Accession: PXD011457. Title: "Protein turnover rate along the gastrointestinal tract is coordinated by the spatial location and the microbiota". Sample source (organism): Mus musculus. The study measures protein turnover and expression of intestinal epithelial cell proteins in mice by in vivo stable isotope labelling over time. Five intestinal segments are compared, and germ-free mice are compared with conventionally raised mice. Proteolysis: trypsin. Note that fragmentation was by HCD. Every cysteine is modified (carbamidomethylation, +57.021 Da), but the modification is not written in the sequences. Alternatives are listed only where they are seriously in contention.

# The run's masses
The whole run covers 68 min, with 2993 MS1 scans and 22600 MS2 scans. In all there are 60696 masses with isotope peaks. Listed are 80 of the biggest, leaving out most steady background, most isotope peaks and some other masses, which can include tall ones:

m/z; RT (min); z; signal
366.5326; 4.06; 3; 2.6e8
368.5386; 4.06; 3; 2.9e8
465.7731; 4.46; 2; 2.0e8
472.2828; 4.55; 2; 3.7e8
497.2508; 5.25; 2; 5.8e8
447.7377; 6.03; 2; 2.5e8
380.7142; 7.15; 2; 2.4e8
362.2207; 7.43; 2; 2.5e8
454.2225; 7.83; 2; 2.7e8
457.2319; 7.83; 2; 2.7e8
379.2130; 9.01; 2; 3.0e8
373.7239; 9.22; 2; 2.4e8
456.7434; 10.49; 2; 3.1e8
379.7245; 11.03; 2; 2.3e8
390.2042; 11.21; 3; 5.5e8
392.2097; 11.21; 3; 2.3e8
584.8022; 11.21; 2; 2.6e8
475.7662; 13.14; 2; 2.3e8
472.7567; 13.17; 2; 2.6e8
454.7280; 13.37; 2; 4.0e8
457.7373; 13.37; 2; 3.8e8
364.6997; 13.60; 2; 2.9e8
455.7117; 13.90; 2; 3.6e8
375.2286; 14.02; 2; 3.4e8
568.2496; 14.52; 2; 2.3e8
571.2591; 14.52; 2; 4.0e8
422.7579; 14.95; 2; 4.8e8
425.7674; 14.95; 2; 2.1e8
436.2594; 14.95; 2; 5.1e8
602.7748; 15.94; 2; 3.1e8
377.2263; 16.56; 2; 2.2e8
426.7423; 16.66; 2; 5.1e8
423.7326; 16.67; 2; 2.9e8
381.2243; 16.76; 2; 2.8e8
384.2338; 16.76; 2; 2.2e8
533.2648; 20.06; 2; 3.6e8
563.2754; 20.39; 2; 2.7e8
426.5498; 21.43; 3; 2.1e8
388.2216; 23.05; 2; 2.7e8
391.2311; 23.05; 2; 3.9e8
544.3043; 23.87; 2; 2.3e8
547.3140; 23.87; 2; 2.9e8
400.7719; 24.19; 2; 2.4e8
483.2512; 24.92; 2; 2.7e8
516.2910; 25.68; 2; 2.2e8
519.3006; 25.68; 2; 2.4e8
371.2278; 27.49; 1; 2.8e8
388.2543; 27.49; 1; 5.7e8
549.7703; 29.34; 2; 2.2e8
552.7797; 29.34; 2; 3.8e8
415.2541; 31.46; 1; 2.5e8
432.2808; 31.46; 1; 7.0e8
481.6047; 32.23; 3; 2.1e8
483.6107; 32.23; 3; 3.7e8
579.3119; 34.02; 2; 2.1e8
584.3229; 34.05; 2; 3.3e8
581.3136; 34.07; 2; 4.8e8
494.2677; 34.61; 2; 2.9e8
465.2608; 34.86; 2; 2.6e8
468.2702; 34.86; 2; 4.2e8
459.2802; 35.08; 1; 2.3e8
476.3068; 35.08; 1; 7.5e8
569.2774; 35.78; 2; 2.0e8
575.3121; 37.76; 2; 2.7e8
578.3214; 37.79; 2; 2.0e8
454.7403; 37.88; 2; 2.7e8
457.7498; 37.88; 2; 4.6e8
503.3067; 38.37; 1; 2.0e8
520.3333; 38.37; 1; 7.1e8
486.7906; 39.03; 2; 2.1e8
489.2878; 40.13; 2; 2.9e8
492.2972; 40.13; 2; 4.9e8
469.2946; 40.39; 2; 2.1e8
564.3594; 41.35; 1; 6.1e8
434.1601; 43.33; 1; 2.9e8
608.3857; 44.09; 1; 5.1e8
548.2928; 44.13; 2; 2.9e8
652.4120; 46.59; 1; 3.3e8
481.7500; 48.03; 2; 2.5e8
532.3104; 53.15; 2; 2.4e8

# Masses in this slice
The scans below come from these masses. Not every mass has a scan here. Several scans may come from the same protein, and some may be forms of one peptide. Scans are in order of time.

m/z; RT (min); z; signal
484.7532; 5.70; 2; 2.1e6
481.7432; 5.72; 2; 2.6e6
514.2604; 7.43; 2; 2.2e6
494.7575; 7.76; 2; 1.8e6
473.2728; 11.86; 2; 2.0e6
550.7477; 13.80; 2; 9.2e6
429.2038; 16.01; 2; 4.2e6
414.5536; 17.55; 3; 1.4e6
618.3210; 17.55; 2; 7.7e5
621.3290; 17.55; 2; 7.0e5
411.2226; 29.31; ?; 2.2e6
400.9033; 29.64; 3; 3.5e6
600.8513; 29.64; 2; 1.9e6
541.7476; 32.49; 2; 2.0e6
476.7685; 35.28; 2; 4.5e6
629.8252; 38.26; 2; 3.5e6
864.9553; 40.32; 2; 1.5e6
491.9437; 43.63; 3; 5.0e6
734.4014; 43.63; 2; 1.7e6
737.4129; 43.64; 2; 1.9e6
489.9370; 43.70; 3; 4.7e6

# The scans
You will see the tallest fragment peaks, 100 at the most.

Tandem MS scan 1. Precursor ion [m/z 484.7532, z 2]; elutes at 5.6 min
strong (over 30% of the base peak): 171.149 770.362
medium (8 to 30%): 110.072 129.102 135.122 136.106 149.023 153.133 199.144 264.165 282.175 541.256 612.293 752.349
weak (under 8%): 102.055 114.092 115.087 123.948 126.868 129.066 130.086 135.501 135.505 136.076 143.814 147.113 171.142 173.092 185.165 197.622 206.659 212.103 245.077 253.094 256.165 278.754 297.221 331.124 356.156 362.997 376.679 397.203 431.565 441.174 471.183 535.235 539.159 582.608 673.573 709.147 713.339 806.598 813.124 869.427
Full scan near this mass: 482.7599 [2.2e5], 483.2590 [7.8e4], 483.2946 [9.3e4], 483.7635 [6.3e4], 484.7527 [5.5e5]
Match: VVGTAGSDEK(+6), 99%
Source protein: Prostaglandin reductase 1 (Ptgr1, Q91YR9)
Peak identities: [(102.055, "immonium E"), (129.066, "internal AG"), (135.122, "y1-H2O+"), (136.106, "y1-NH3+"), (153.133, "y1+"), (171.149, "a2+"), (173.092, "internal TA"), (199.144, "b2+"), (245.077, "internal DE"), (256.165, "b3+"), (264.165, "y2-H2O+"), (282.175, "y2+"), (331.124, "internal AGSD"), (376.679, "y8-H2O++"), (397.203, "y3+"), (541.256, "y5+"), (612.293, "y6+"), (713.339, "y7+"), (752.349, "y8-H2O+"), (770.362, "y8+"), (869.427, "y9+")]

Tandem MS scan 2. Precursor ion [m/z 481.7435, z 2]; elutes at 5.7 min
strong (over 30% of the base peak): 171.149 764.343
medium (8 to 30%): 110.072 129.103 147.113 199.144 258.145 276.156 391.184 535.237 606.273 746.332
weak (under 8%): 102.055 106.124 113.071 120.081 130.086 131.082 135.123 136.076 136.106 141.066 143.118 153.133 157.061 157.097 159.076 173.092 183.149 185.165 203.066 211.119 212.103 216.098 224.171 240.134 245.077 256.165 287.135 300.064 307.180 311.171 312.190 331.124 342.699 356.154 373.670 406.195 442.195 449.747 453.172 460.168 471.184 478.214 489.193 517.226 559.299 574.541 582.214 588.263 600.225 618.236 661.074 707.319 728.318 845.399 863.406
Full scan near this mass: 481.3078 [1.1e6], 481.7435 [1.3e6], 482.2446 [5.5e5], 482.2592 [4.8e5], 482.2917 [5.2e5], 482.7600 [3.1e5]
Compared with scan 1, this peptide measures about 6.02 Da lighter. Shared peaks include that scan's b2+ and b3+. Shifted by that mass: scan 1's y1+ to 147.113, y2+ to 276.156, y3+ to 391.184, y5+ to 535.237, y6+ to 606.273.
Match: VVGTAGSDEK, 99%
Source protein: Prostaglandin reductase 1 (Ptgr1, Q91YR9)
Peak identities: [(102.055, "immonium E"), (129.103, "y1-H2O+"), (130.086, "y1-NH3+"), (131.082, "internal GT-CO"), (141.066, "internal GT-H2O"), (147.113, "y1+"), (157.097, "internal VG"), (159.076, "internal GT"), (171.149, "a2+"), (173.092, "internal TA"), (199.144, "b2+"), (203.066, "internal SD"), (216.098, "internal AGS"), (245.077, "internal DE"), (256.165, "b3+"), (258.145, "y2-H2O+"), (276.156, "y2+"), (287.135, "internal GTAG"), (331.124, "internal AGSD"), (373.670, "y8-H2O++"), (391.184, "y3+"), (478.214, "y4+"), (517.226, "y5-H2O+"), (535.237, "y5+"), (588.263, "y6-H2O+"), (606.273, "y6+"), (707.319, "y7+"), (746.332, "y8-H2O+"), (764.343, "y8+"), (845.399, "y9-H2O+"), (863.406, "y9+")]

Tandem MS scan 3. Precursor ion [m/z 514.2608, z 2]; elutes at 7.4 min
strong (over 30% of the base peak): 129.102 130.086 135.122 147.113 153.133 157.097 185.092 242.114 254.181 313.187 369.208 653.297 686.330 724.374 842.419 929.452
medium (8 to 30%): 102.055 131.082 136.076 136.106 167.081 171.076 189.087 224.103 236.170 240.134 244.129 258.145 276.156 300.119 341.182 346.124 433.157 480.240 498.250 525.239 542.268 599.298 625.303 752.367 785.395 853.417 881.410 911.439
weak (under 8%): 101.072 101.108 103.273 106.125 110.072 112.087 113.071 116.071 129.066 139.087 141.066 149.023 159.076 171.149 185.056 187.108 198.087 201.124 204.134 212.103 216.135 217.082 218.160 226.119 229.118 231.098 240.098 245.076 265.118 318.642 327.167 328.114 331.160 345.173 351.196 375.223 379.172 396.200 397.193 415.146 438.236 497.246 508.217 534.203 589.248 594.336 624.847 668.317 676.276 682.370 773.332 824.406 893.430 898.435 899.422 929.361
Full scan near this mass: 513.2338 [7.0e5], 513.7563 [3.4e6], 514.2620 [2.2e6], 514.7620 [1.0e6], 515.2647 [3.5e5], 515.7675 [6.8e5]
Match: (pyro)-QQREQVEK, 80%
Source protein: Splicing factor, proline- and glutamine-rich (Sfpq, Q8VIJ6), if the peptide is right
Peak identities: [(101.072, "immonium Q"), (101.108, "immonium K"), (102.055, "immonium E"), (112.087, "immonium R-NH3"), (129.102, "y1-H2O+"), (130.086, "y1-NH3+"), (147.113, "y1+"), (212.103, "a2+"), (240.098, "b2+"), (258.145, "y2-H2O+"), (276.156, "y2+"), (318.642, "b5-NH3++"), (375.223, "y3+"), (379.172, "b3-NH3+"), (396.200, "b3+"), (497.246, "a4+"), (508.217, "b4-NH3+"), (525.239, "b4+"), (625.303, "a5+"), (653.297, "b5+"), (724.374, "a6+"), (752.367, "b6+"), (853.417, "a7+"), (881.410, "b7+")]

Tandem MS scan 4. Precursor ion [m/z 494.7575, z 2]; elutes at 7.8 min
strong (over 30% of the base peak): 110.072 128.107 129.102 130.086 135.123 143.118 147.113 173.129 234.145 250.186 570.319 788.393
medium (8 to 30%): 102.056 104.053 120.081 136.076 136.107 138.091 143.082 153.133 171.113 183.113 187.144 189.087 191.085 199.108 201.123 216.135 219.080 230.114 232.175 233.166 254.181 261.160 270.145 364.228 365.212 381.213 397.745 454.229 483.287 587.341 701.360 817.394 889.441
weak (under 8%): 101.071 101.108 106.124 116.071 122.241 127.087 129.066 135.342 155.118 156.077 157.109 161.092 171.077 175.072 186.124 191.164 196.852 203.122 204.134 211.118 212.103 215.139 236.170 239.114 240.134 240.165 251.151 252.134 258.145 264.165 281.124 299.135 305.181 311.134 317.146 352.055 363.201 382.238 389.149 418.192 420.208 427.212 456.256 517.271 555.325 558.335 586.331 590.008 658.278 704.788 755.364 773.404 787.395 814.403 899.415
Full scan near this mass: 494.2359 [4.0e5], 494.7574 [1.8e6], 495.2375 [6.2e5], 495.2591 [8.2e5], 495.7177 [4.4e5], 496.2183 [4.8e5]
Match: VTSMSTQTK(+6), 99%
Source protein: Charged multivesicular body protein 2b (Chmp2b, Q8BJF9)
Peak identities: [(101.071, "immonium Q"), (104.053, "immonium M"), (135.123, "y1-H2O+"), (136.107, "y1-NH3+"), (153.133, "y1+"), (173.129, "a2+"), (183.113, "b2-H2O+"), (201.123, "b2+"), (236.170, "y2-H2O+"), (254.181, "y2+"), (270.145, "b3-H2O+"), (299.135, "internal STQ-H2O"), (317.146, "internal STQ"), (364.228, "y3-H2O+"), (365.212, "y3-NH3+"), (382.238, "y3+"), (418.192, "internal STQT"), (483.287, "y4+"), (570.319, "y5+"), (701.360, "y6+"), (788.393, "y7+"), (889.441, "y8+")]

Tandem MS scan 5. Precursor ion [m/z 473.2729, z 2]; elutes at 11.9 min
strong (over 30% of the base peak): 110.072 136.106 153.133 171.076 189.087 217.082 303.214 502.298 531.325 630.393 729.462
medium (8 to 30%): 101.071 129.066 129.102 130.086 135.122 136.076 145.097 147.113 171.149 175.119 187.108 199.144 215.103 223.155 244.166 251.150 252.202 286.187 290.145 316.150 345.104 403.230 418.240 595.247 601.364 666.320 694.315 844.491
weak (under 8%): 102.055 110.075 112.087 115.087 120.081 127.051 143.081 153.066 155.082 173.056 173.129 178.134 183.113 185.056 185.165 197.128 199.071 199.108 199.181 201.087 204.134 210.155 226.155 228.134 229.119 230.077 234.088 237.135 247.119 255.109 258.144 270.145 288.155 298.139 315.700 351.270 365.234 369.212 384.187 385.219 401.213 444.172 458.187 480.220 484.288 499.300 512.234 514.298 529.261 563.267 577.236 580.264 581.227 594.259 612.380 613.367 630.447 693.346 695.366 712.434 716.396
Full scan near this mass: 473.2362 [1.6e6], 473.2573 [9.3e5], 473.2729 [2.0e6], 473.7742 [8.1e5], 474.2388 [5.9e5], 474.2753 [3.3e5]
Match: TDVVIDRK, 99%
Source protein: Normal mucosa of esophagus-specific gene 1 protein (Nmes1, Q810Q5)
Peak identities: [(112.087, "immonium R-NH3"), (129.102, "y1-H2O+"), (130.086, "y1-NH3+"), (147.113, "y1+"), (171.149, "internal VV-CO"), (187.108, "internal DV-CO"), (189.087, "a2+"), (199.071, "b2-H2O+"), (199.144, "internal VV"), (215.103, "internal DV"), (217.082, "b2+"), (229.119, "internal ID"), (286.187, "y2-NH3+"), (288.155, "a3+"), (298.139, "b3-H2O+"), (303.214, "y2+"), (315.700, "y5++"), (316.150, "b3+"), (365.234, "y6++"), (385.219, "internal IDR"), (401.213, "y3-NH3+"), (418.240, "y3+"), (484.288, "internal VIDR"), (514.298, "y4-NH3+"), (531.325, "y4+"), (612.380, "y5-H2O+"), (613.367, "y5-NH3+"), (630.393, "y5+"), (712.434, "y6-NH3+"), (729.462, "y6+"), (844.491, "y7+")]

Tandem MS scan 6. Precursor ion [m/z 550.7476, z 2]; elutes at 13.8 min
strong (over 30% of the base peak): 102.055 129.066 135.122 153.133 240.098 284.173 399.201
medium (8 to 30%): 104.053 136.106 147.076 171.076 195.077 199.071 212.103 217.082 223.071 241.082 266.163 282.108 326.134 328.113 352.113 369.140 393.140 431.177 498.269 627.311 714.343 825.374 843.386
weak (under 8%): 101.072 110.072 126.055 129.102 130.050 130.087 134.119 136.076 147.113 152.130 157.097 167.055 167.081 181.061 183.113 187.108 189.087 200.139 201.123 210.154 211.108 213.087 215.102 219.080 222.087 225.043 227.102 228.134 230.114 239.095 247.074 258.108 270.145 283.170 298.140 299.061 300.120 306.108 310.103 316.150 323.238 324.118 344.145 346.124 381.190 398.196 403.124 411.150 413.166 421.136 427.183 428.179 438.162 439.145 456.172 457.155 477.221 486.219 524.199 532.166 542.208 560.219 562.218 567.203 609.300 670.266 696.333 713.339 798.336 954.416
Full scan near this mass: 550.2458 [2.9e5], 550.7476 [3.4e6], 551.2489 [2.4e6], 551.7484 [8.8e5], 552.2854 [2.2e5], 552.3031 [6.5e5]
Match: EQESEVDMK(+6), 99%
Source protein: NADH dehydrogenase [ubiquinone] iron-sulfur protein 8, mitochondrial (Ndufs8, Q8K3J1)
Peak identities: [(101.072, "immonium Q"), (102.055, "a1+"), (104.053, "immonium M"), (135.122, "y1-H2O+"), (136.106, "y1-NH3+"), (153.133, "y1+"), (187.108, "internal VD-CO"), (189.087, "internal ES-CO"), (199.071, "internal ES-H2O"), (215.102, "internal VD"), (217.082, "internal ES"), (219.080, "internal DM-CO"), (230.114, "a2+"), (240.098, "b2-H2O+"), (241.082, "b2-NH3+"), (247.074, "internal DM"), (258.108, "b2+"), (266.163, "y2-H2O+"), (284.173, "y2+"), (298.140, "internal SEV-H2O"), (316.150, "internal SEV"), (326.134, "internal EVD-H2O"), (328.113, "internal ESE-H2O"), (344.145, "internal EVD"), (346.124, "internal ESE"), (369.140, "b3-H2O+"), (381.190, "y3-H2O+"), (399.201, "y3+"), (431.177, "internal SEVD"), (456.172, "b4-H2O+"), (457.155, "b4-NH3+"), (477.221, "y8-H2O++"), (498.269, "y4+"), (609.300, "y5-H2O+"), (627.311, "y5+"), (696.333, "y6-H2O+"), (714.343, "y6+"), (825.374, "y7-H2O+"), (843.386, "y7+"), (954.416, "y8-NH3+")]

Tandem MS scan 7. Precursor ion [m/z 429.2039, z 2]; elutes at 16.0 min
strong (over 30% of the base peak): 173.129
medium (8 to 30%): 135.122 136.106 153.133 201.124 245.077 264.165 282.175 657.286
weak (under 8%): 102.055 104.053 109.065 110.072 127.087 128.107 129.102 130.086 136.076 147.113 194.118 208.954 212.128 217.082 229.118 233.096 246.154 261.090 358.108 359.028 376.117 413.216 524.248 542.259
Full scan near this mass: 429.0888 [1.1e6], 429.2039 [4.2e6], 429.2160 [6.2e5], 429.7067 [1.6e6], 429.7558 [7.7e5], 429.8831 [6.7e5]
Match: SLDEMEK(+6), 99%
Source protein: Splicing factor, proline- and glutamine-rich (Sfpq, Q8VIJ6)
Peak identities: [(102.055, "immonium E"), (104.053, "immonium M"), (135.122, "y1-H2O+"), (136.106, "y1-NH3+"), (153.133, "y1+"), (173.129, "a2+"), (201.124, "b2+"), (217.082, "internal DE-CO"), (229.118, "internal LD"), (233.096, "internal EM-CO"), (245.077, "internal DE"), (261.090, "internal EM"), (264.165, "y2-H2O+"), (282.175, "y2+"), (358.108, "internal DEM-H2O"), (376.117, "internal DEM"), (413.216, "y3+"), (524.248, "y4-H2O+"), (542.259, "y4+"), (657.286, "y5+")]

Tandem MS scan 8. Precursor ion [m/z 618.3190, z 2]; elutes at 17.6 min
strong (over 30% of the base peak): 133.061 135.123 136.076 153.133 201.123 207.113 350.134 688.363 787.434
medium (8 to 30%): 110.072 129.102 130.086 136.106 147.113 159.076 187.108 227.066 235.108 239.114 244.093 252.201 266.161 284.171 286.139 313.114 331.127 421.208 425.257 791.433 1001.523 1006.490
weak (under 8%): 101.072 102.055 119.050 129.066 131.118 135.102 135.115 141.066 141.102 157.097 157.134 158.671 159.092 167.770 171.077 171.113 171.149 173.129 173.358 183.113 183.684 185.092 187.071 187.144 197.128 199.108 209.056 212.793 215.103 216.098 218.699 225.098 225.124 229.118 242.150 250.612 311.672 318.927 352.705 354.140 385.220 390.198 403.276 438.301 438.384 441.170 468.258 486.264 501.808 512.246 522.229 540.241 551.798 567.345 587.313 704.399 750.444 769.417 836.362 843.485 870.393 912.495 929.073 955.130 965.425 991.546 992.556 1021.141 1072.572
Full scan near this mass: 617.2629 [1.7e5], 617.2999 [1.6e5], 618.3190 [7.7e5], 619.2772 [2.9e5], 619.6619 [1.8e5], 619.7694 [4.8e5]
Match: YADVVTTTTHK, 99%
Source protein: Serine hydroxymethyltransferase, mitochondrial (Shmt2, Q9CZN7)
Peak identities: [(110.072, "immonium H"), (129.102, "y1-H2O+"), (130.086, "y1-NH3+"), (136.076, "immonium Y"), (147.113, "y1+"), (159.076, "internal AD-CO"), (173.129, "internal VT-CO"), (183.113, "internal VT-H2O"), (187.071, "internal AD"), (187.108, "internal DV-CO"), (201.123, "internal VT"), (207.113, "a2+"), (215.103, "internal DV"), (235.108, "b2+"), (239.114, "internal TH"), (266.161, "y2-H2O+"), (284.171, "y2+"), (286.139, "internal ADV"), (350.134, "b3+"), (385.220, "y3+"), (468.258, "y4-H2O+"), (486.264, "y4+"), (587.313, "y5+"), (688.363, "y6+"), (769.417, "y7-H2O+"), (787.434, "y7+"), (1001.523, "y9+"), (1072.572, "y10+")]

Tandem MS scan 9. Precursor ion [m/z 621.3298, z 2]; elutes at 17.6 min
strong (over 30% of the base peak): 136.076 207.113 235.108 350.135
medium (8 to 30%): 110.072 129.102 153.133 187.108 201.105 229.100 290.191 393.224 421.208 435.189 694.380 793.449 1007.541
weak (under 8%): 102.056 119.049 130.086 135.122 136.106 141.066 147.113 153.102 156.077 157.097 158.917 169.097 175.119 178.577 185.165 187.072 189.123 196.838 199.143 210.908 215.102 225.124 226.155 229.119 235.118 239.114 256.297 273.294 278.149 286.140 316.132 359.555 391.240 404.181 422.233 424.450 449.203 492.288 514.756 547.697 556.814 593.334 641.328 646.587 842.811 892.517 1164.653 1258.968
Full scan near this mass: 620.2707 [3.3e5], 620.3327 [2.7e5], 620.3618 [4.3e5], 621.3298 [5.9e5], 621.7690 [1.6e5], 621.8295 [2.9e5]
Against scan 8, this peptide measures about 6.02 Da heavier. Shared peaks include that scan's b2+ and b3+. Moved by the same mass: scan 8's y1+ to 153.133, y2+ to 290.191, y3+ to 391.240, y4+ to 492.288, y5+ to 593.334.
Match: YADVVTTTTHK(+6), 99%
Source protein: Serine hydroxymethyltransferase, mitochondrial (Shmt2, Q9CZN7)
Peak identities: [(110.072, "immonium H"), (135.122, "y1-H2O+"), (136.076, "immonium Y"), (136.106, "y1-NH3+"), (153.133, "y1+"), (187.072, "internal AD"), (187.108, "internal DV-CO"), (199.143, "internal VV"), (207.113, "a2+"), (215.102, "internal DV"), (235.108, "b2+"), (239.114, "internal TH"), (286.140, "internal ADV"), (290.191, "y2+"), (350.135, "b3+"), (391.240, "y3+"), (421.208, "a4+"), (449.203, "b4+"), (492.288, "y4+"), (593.334, "y5+"), (694.380, "y6+"), (793.449, "y7+"), (892.517, "y8+"), (1007.541, "y9+")]

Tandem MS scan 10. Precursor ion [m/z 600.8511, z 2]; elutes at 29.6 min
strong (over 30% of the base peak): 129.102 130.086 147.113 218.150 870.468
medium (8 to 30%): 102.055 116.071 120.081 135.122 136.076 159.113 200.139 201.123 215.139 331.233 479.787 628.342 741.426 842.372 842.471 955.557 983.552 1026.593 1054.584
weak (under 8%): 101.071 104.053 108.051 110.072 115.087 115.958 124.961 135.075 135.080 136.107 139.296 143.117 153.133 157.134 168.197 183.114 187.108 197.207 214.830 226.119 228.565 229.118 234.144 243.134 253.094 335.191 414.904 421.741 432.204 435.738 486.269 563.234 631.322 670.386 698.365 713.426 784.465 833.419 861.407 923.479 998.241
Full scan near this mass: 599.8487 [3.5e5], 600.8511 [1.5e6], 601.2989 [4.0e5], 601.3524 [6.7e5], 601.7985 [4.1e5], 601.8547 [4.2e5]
Match: LESRALAEIAK, 99%
Source protein: Splicing factor, proline- and glutamine-rich (Sfpq, Q8VIJ6)
Peak identities: [(102.055, "immonium E"), (129.102, "y1-H2O+"), (130.086, "y1-NH3+"), (147.113, "y1+"), (200.139, "y2-H2O+"), (201.123, "y2-NH3+"), (215.139, "a2+"), (218.150, "y2+"), (243.134, "b2+"), (331.233, "y3+"), (435.738, "b8++"), (479.787, "y9++"), (486.269, "b4+"), (670.386, "b6+"), (713.426, "a7+"), (741.426, "b7+"), (842.471, "a8+"), (870.468, "b8+"), (955.557, "a9+"), (983.552, "b9+"), (1026.593, "a10+"), (1054.584, "b10+")]

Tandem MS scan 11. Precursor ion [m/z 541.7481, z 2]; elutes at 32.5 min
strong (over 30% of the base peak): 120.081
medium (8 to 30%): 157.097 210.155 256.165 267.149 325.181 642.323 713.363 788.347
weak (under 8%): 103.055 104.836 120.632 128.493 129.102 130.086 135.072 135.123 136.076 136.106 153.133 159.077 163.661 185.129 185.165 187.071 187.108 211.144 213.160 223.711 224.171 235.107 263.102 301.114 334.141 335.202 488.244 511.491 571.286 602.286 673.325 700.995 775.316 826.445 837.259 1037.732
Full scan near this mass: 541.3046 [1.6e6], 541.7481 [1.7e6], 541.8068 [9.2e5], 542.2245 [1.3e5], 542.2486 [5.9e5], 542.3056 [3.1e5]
Match: FFDANYDGK(+6), 99%
Source protein: Microtubule-associated protein RP/EB family member 1 (Mapre1, Q61166) (or a close relative)
Peak identities: [(120.081, "immonium F"), (135.123, "y1-H2O+"), (136.076, "immonium Y"), (136.106, "y1-NH3+"), (153.133, "y1+"), (159.077, "internal DA-CO"), (187.071, "internal DA"), (210.155, "y2+"), (235.107, "internal FD-CO"), (263.102, "internal FD"), (267.149, "a2+"), (301.114, "internal DAN"), (325.181, "y3+"), (334.141, "internal FDA"), (488.244, "y4+"), (602.286, "y5+"), (673.325, "y6+"), (788.347, "y7+")]

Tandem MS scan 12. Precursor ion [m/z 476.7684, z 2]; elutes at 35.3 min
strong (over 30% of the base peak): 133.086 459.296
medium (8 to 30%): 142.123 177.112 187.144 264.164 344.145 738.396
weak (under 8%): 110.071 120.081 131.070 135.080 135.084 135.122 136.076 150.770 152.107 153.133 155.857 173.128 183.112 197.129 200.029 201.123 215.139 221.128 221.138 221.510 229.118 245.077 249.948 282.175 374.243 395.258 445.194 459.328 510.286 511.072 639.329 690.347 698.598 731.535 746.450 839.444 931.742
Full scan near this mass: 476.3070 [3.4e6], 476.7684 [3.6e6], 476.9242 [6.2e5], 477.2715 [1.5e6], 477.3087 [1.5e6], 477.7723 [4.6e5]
Match: LTVEDLEK(+6), 99%
Source protein: Microtubule-associated protein RP/EB family member 1 (Mapre1, Q61166)
Peak identities: [(135.122, "y1-H2O+"), (153.133, "y1+"), (187.144, "a2+"), (197.129, "b2-H2O+"), (215.139, "b2+"), (264.164, "y2-H2O+"), (282.175, "y2+"), (395.258, "y3+"), (510.286, "y4+"), (639.329, "y5+"), (738.396, "y6+"), (839.444, "y7+")]

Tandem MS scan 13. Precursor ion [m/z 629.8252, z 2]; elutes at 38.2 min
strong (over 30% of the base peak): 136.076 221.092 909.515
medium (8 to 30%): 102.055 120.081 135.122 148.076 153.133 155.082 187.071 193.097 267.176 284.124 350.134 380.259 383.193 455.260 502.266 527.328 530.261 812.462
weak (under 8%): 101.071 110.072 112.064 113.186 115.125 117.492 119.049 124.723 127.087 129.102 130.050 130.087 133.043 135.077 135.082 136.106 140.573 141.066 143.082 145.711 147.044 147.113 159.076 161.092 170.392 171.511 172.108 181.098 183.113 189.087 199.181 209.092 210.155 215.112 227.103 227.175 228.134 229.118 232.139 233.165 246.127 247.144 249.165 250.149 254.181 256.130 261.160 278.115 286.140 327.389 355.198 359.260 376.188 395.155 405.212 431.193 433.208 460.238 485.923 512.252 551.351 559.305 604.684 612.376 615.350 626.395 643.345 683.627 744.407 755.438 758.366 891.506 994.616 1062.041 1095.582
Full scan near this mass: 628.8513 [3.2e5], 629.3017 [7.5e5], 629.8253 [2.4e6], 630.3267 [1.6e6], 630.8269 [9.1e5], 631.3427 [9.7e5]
Match: YGEPGEVFINK(+6), 99%
Source protein: Splicing factor, proline- and glutamine-rich (Sfpq, Q8VIJ6)
Peak identities: [(102.055, "immonium E"), (120.081, "immonium F"), (127.087, "internal PG-CO"), (135.122, "y1-H2O+"), (136.076, "immonium Y"), (136.106, "y1-NH3+"), (153.133, "y1+"), (155.082, "internal PG"), (159.076, "internal GE-CO"), (187.071, "internal GE"), (193.097, "a2+"), (209.092, "internal EP-H2O"), (221.092, "b2+"), (227.103, "internal EP"), (228.134, "internal IN"), (229.118, "internal EV"), (233.165, "internal FI-CO"), (247.144, "internal VF"), (249.165, "y2-H2O+"), (250.149, "y2-NH3+"), (261.160, "internal FI"), (267.176, "y2+"), (284.124, "internal GEP"), (286.140, "internal GEV"), (350.134, "b3+"), (376.188, "internal EVF"), (380.259, "y3+"), (383.193, "internal PGEV"), (433.208, "internal GEVF"), (455.260, "y8++"), (527.328, "y4+"), (530.261, "internal PGEVF"), (626.395, "y5+"), (643.345, "internal PGEVFI"), (755.438, "y6+"), (812.462, "y7+"), (891.506, "y8-H2O+"), (909.515, "y8+"), (1095.582, "y10+")]

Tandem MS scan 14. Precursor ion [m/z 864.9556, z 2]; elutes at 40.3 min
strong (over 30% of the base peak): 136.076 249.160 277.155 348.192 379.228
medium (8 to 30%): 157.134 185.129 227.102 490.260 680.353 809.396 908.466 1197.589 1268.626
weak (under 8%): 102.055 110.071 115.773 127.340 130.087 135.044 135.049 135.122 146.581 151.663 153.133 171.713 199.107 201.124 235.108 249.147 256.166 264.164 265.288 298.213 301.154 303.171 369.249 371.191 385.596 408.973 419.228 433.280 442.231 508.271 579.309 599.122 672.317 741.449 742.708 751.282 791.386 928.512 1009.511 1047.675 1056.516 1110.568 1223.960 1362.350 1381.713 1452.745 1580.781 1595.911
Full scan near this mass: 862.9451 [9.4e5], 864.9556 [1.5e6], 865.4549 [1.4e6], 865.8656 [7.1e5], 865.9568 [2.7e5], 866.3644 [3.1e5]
Match: YIAIASTTVETAEPEK(+6), 99%
Source protein: Rab GDP dissociation inhibitor alpha (Gdi1, P50396)
Peak identities: [(102.055, "immonium E"), (135.122, "y1-H2O+"), (136.076, "immonium Y"), (153.133, "y1+"), (157.134, "internal IA-CO"), (185.129, "internal IA"), (199.107, "internal EP-CO"), (201.124, "internal TV"), (227.102, "internal EP"), (249.160, "a2+"), (256.166, "internal AIA"), (264.164, "y2-H2O+"), (277.155, "b2+"), (298.213, "internal IAI"), (348.192, "b3+"), (369.249, "internal IAIA"), (379.228, "y3+"), (490.260, "y4-H2O+"), (508.271, "y4+"), (579.309, "y5+"), (680.353, "y6+"), (791.386, "y7-H2O+"), (809.396, "y7+"), (908.466, "y8+"), (1009.511, "y9+"), (1110.568, "y10+"), (1197.589, "y11+"), (1268.626, "y12+"), (1381.713, "y13+"), (1452.745, "y14+")]

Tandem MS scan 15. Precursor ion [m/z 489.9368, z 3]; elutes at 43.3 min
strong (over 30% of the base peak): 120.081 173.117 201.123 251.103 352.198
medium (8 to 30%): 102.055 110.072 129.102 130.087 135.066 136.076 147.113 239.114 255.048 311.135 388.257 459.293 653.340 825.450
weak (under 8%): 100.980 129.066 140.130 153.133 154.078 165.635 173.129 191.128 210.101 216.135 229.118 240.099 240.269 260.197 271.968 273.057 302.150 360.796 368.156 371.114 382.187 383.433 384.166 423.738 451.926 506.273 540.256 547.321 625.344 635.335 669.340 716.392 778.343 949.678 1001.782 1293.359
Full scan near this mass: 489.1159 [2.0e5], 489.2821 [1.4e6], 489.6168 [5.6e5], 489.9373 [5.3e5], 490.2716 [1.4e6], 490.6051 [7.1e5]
Match: THLPGFVEQAGALK, 99%
Source protein: Peroxiredoxin-5, mitochondrial (Prdx5, P99029)
Peak identities: [(102.055, "immonium E"), (110.072, "immonium H"), (120.081, "immonium F"), (129.102, "y1-H2O+"), (130.087, "y1-NH3+"), (147.113, "y1+"), (239.114, "b2+"), (260.197, "y2+"), (302.150, "internal PGF"), (352.198, "b3+"), (388.257, "y4+"), (459.293, "y5+"), (506.273, "b5+"), (625.344, "a6+"), (635.335, "b6-H2O+"), (653.340, "b6+"), (716.392, "y7+")]

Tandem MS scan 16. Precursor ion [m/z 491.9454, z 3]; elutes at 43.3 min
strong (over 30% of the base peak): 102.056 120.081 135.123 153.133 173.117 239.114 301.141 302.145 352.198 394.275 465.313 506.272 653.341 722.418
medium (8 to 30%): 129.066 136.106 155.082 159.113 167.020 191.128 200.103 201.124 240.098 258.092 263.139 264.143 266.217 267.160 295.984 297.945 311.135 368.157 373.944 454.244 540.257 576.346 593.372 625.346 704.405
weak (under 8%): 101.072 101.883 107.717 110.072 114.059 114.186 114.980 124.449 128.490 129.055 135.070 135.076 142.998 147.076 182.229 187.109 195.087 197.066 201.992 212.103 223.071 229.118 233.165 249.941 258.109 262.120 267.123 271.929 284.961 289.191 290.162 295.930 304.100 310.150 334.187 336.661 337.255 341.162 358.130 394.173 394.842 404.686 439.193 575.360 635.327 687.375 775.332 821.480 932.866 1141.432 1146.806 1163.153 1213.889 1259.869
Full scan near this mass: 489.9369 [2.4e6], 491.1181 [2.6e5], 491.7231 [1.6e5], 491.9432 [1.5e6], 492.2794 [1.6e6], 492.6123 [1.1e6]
Relative to scan 15, the neutral mass is about 6.03 Da heavier. Recurring here: scan 15's b2+, b3+, b5+ and b6+. Moved by the same mass: scan 15's y1+ to 153.133, y2+ to 266.217, y4+ to 394.275, y5+ to 465.313, y7+ to 722.418.
Match: THLPGFVEQAGALK(+6), 99%
Source protein: Peroxiredoxin-5, mitochondrial (Prdx5, P99029)
Peak identities: [(101.072, "immonium Q"), (102.056, "immonium E"), (110.072, "immonium H"), (120.081, "immonium F"), (129.066, "internal AG"), (135.123, "y1-H2O+"), (136.106, "y1-NH3+"), (153.133, "y1+"), (155.082, "internal PG"), (200.103, "internal QA"), (201.124, "internal VE-CO"), (229.118, "internal VE"), (239.114, "b2+"), (240.098, "internal EQ-H2O"), (258.109, "internal EQ"), (266.217, "y2+"), (334.187, "b3-H2O+"), (337.255, "y3+"), (352.198, "b3+"), (394.275, "y4+"), (465.313, "y5+"), (506.272, "b5+"), (576.346, "y6-NH3+"), (593.372, "y6+"), (625.346, "a6+"), (635.327, "b6-H2O+"), (653.341, "b6+"), (704.405, "y7-H2O+"), (722.418, "y7+"), (821.480, "y8+")]

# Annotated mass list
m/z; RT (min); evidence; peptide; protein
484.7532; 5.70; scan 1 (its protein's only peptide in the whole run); VVGTAGSDEK(+6); Ptgr1 (rests on one peptide)
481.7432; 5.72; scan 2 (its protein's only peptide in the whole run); VVGTAGSDEK; Ptgr1 (rests on one peptide)
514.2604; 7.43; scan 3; (pyro)-QQREQVEK (uncertain); Sfpq, if the peptide is right
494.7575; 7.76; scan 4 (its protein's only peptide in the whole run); VTSMSTQTK(+6); Chmp2b (rests on one peptide)
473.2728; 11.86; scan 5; TDVVIDRK; Nmes1
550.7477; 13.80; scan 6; EQESEVDMK(+6); Ndufs8
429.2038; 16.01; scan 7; SLDEMEK(+6); Sfpq
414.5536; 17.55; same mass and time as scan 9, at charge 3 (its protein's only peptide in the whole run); YADVVTTTTHK(+6); Shmt2 (rests on one peptide)
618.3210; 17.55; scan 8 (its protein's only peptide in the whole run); YADVVTTTTHK; Shmt2 (rests on one peptide)
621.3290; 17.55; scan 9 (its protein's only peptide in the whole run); YADVVTTTTHK(+6); Shmt2 (rests on one peptide)
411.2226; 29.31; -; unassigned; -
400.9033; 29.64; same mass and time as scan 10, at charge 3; LESRALAEIAK; Sfpq
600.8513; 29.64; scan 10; LESRALAEIAK; Sfpq
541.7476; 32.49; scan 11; FFDANYDGK(+6); Mapre1 (or a close relative)
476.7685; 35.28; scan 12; LTVEDLEK(+6); Mapre1
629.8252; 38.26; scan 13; YGEPGEVFINK(+6); Sfpq
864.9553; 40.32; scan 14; YIAIASTTVETAEPEK(+6); Gdi1
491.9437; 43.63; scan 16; THLPGFVEQAGALK(+6); Prdx5
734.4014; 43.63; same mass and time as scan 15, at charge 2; THLPGFVEQAGALK; Prdx5
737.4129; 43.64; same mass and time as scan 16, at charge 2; THLPGFVEQAGALK(+6); Prdx5
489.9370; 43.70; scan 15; THLPGFVEQAGALK; Prdx5

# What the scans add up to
- Scans 7, 10 and 13: 3 peptides of Splicing factor, proline- and glutamine-rich (Sfpq, Q8VIJ6). These scans cover residues 312-322, 331-341 and 488-494 of its 699 residues. Scan 3 may belong here too.
- Scans 11 and 12: 2 peptides of Microtubule-associated protein RP/EB family member 1 (Mapre1, Q61166). These scans cover residues 114-122 and 205-212 of its 268 residues. 1 of the peptides could also come from a close relative.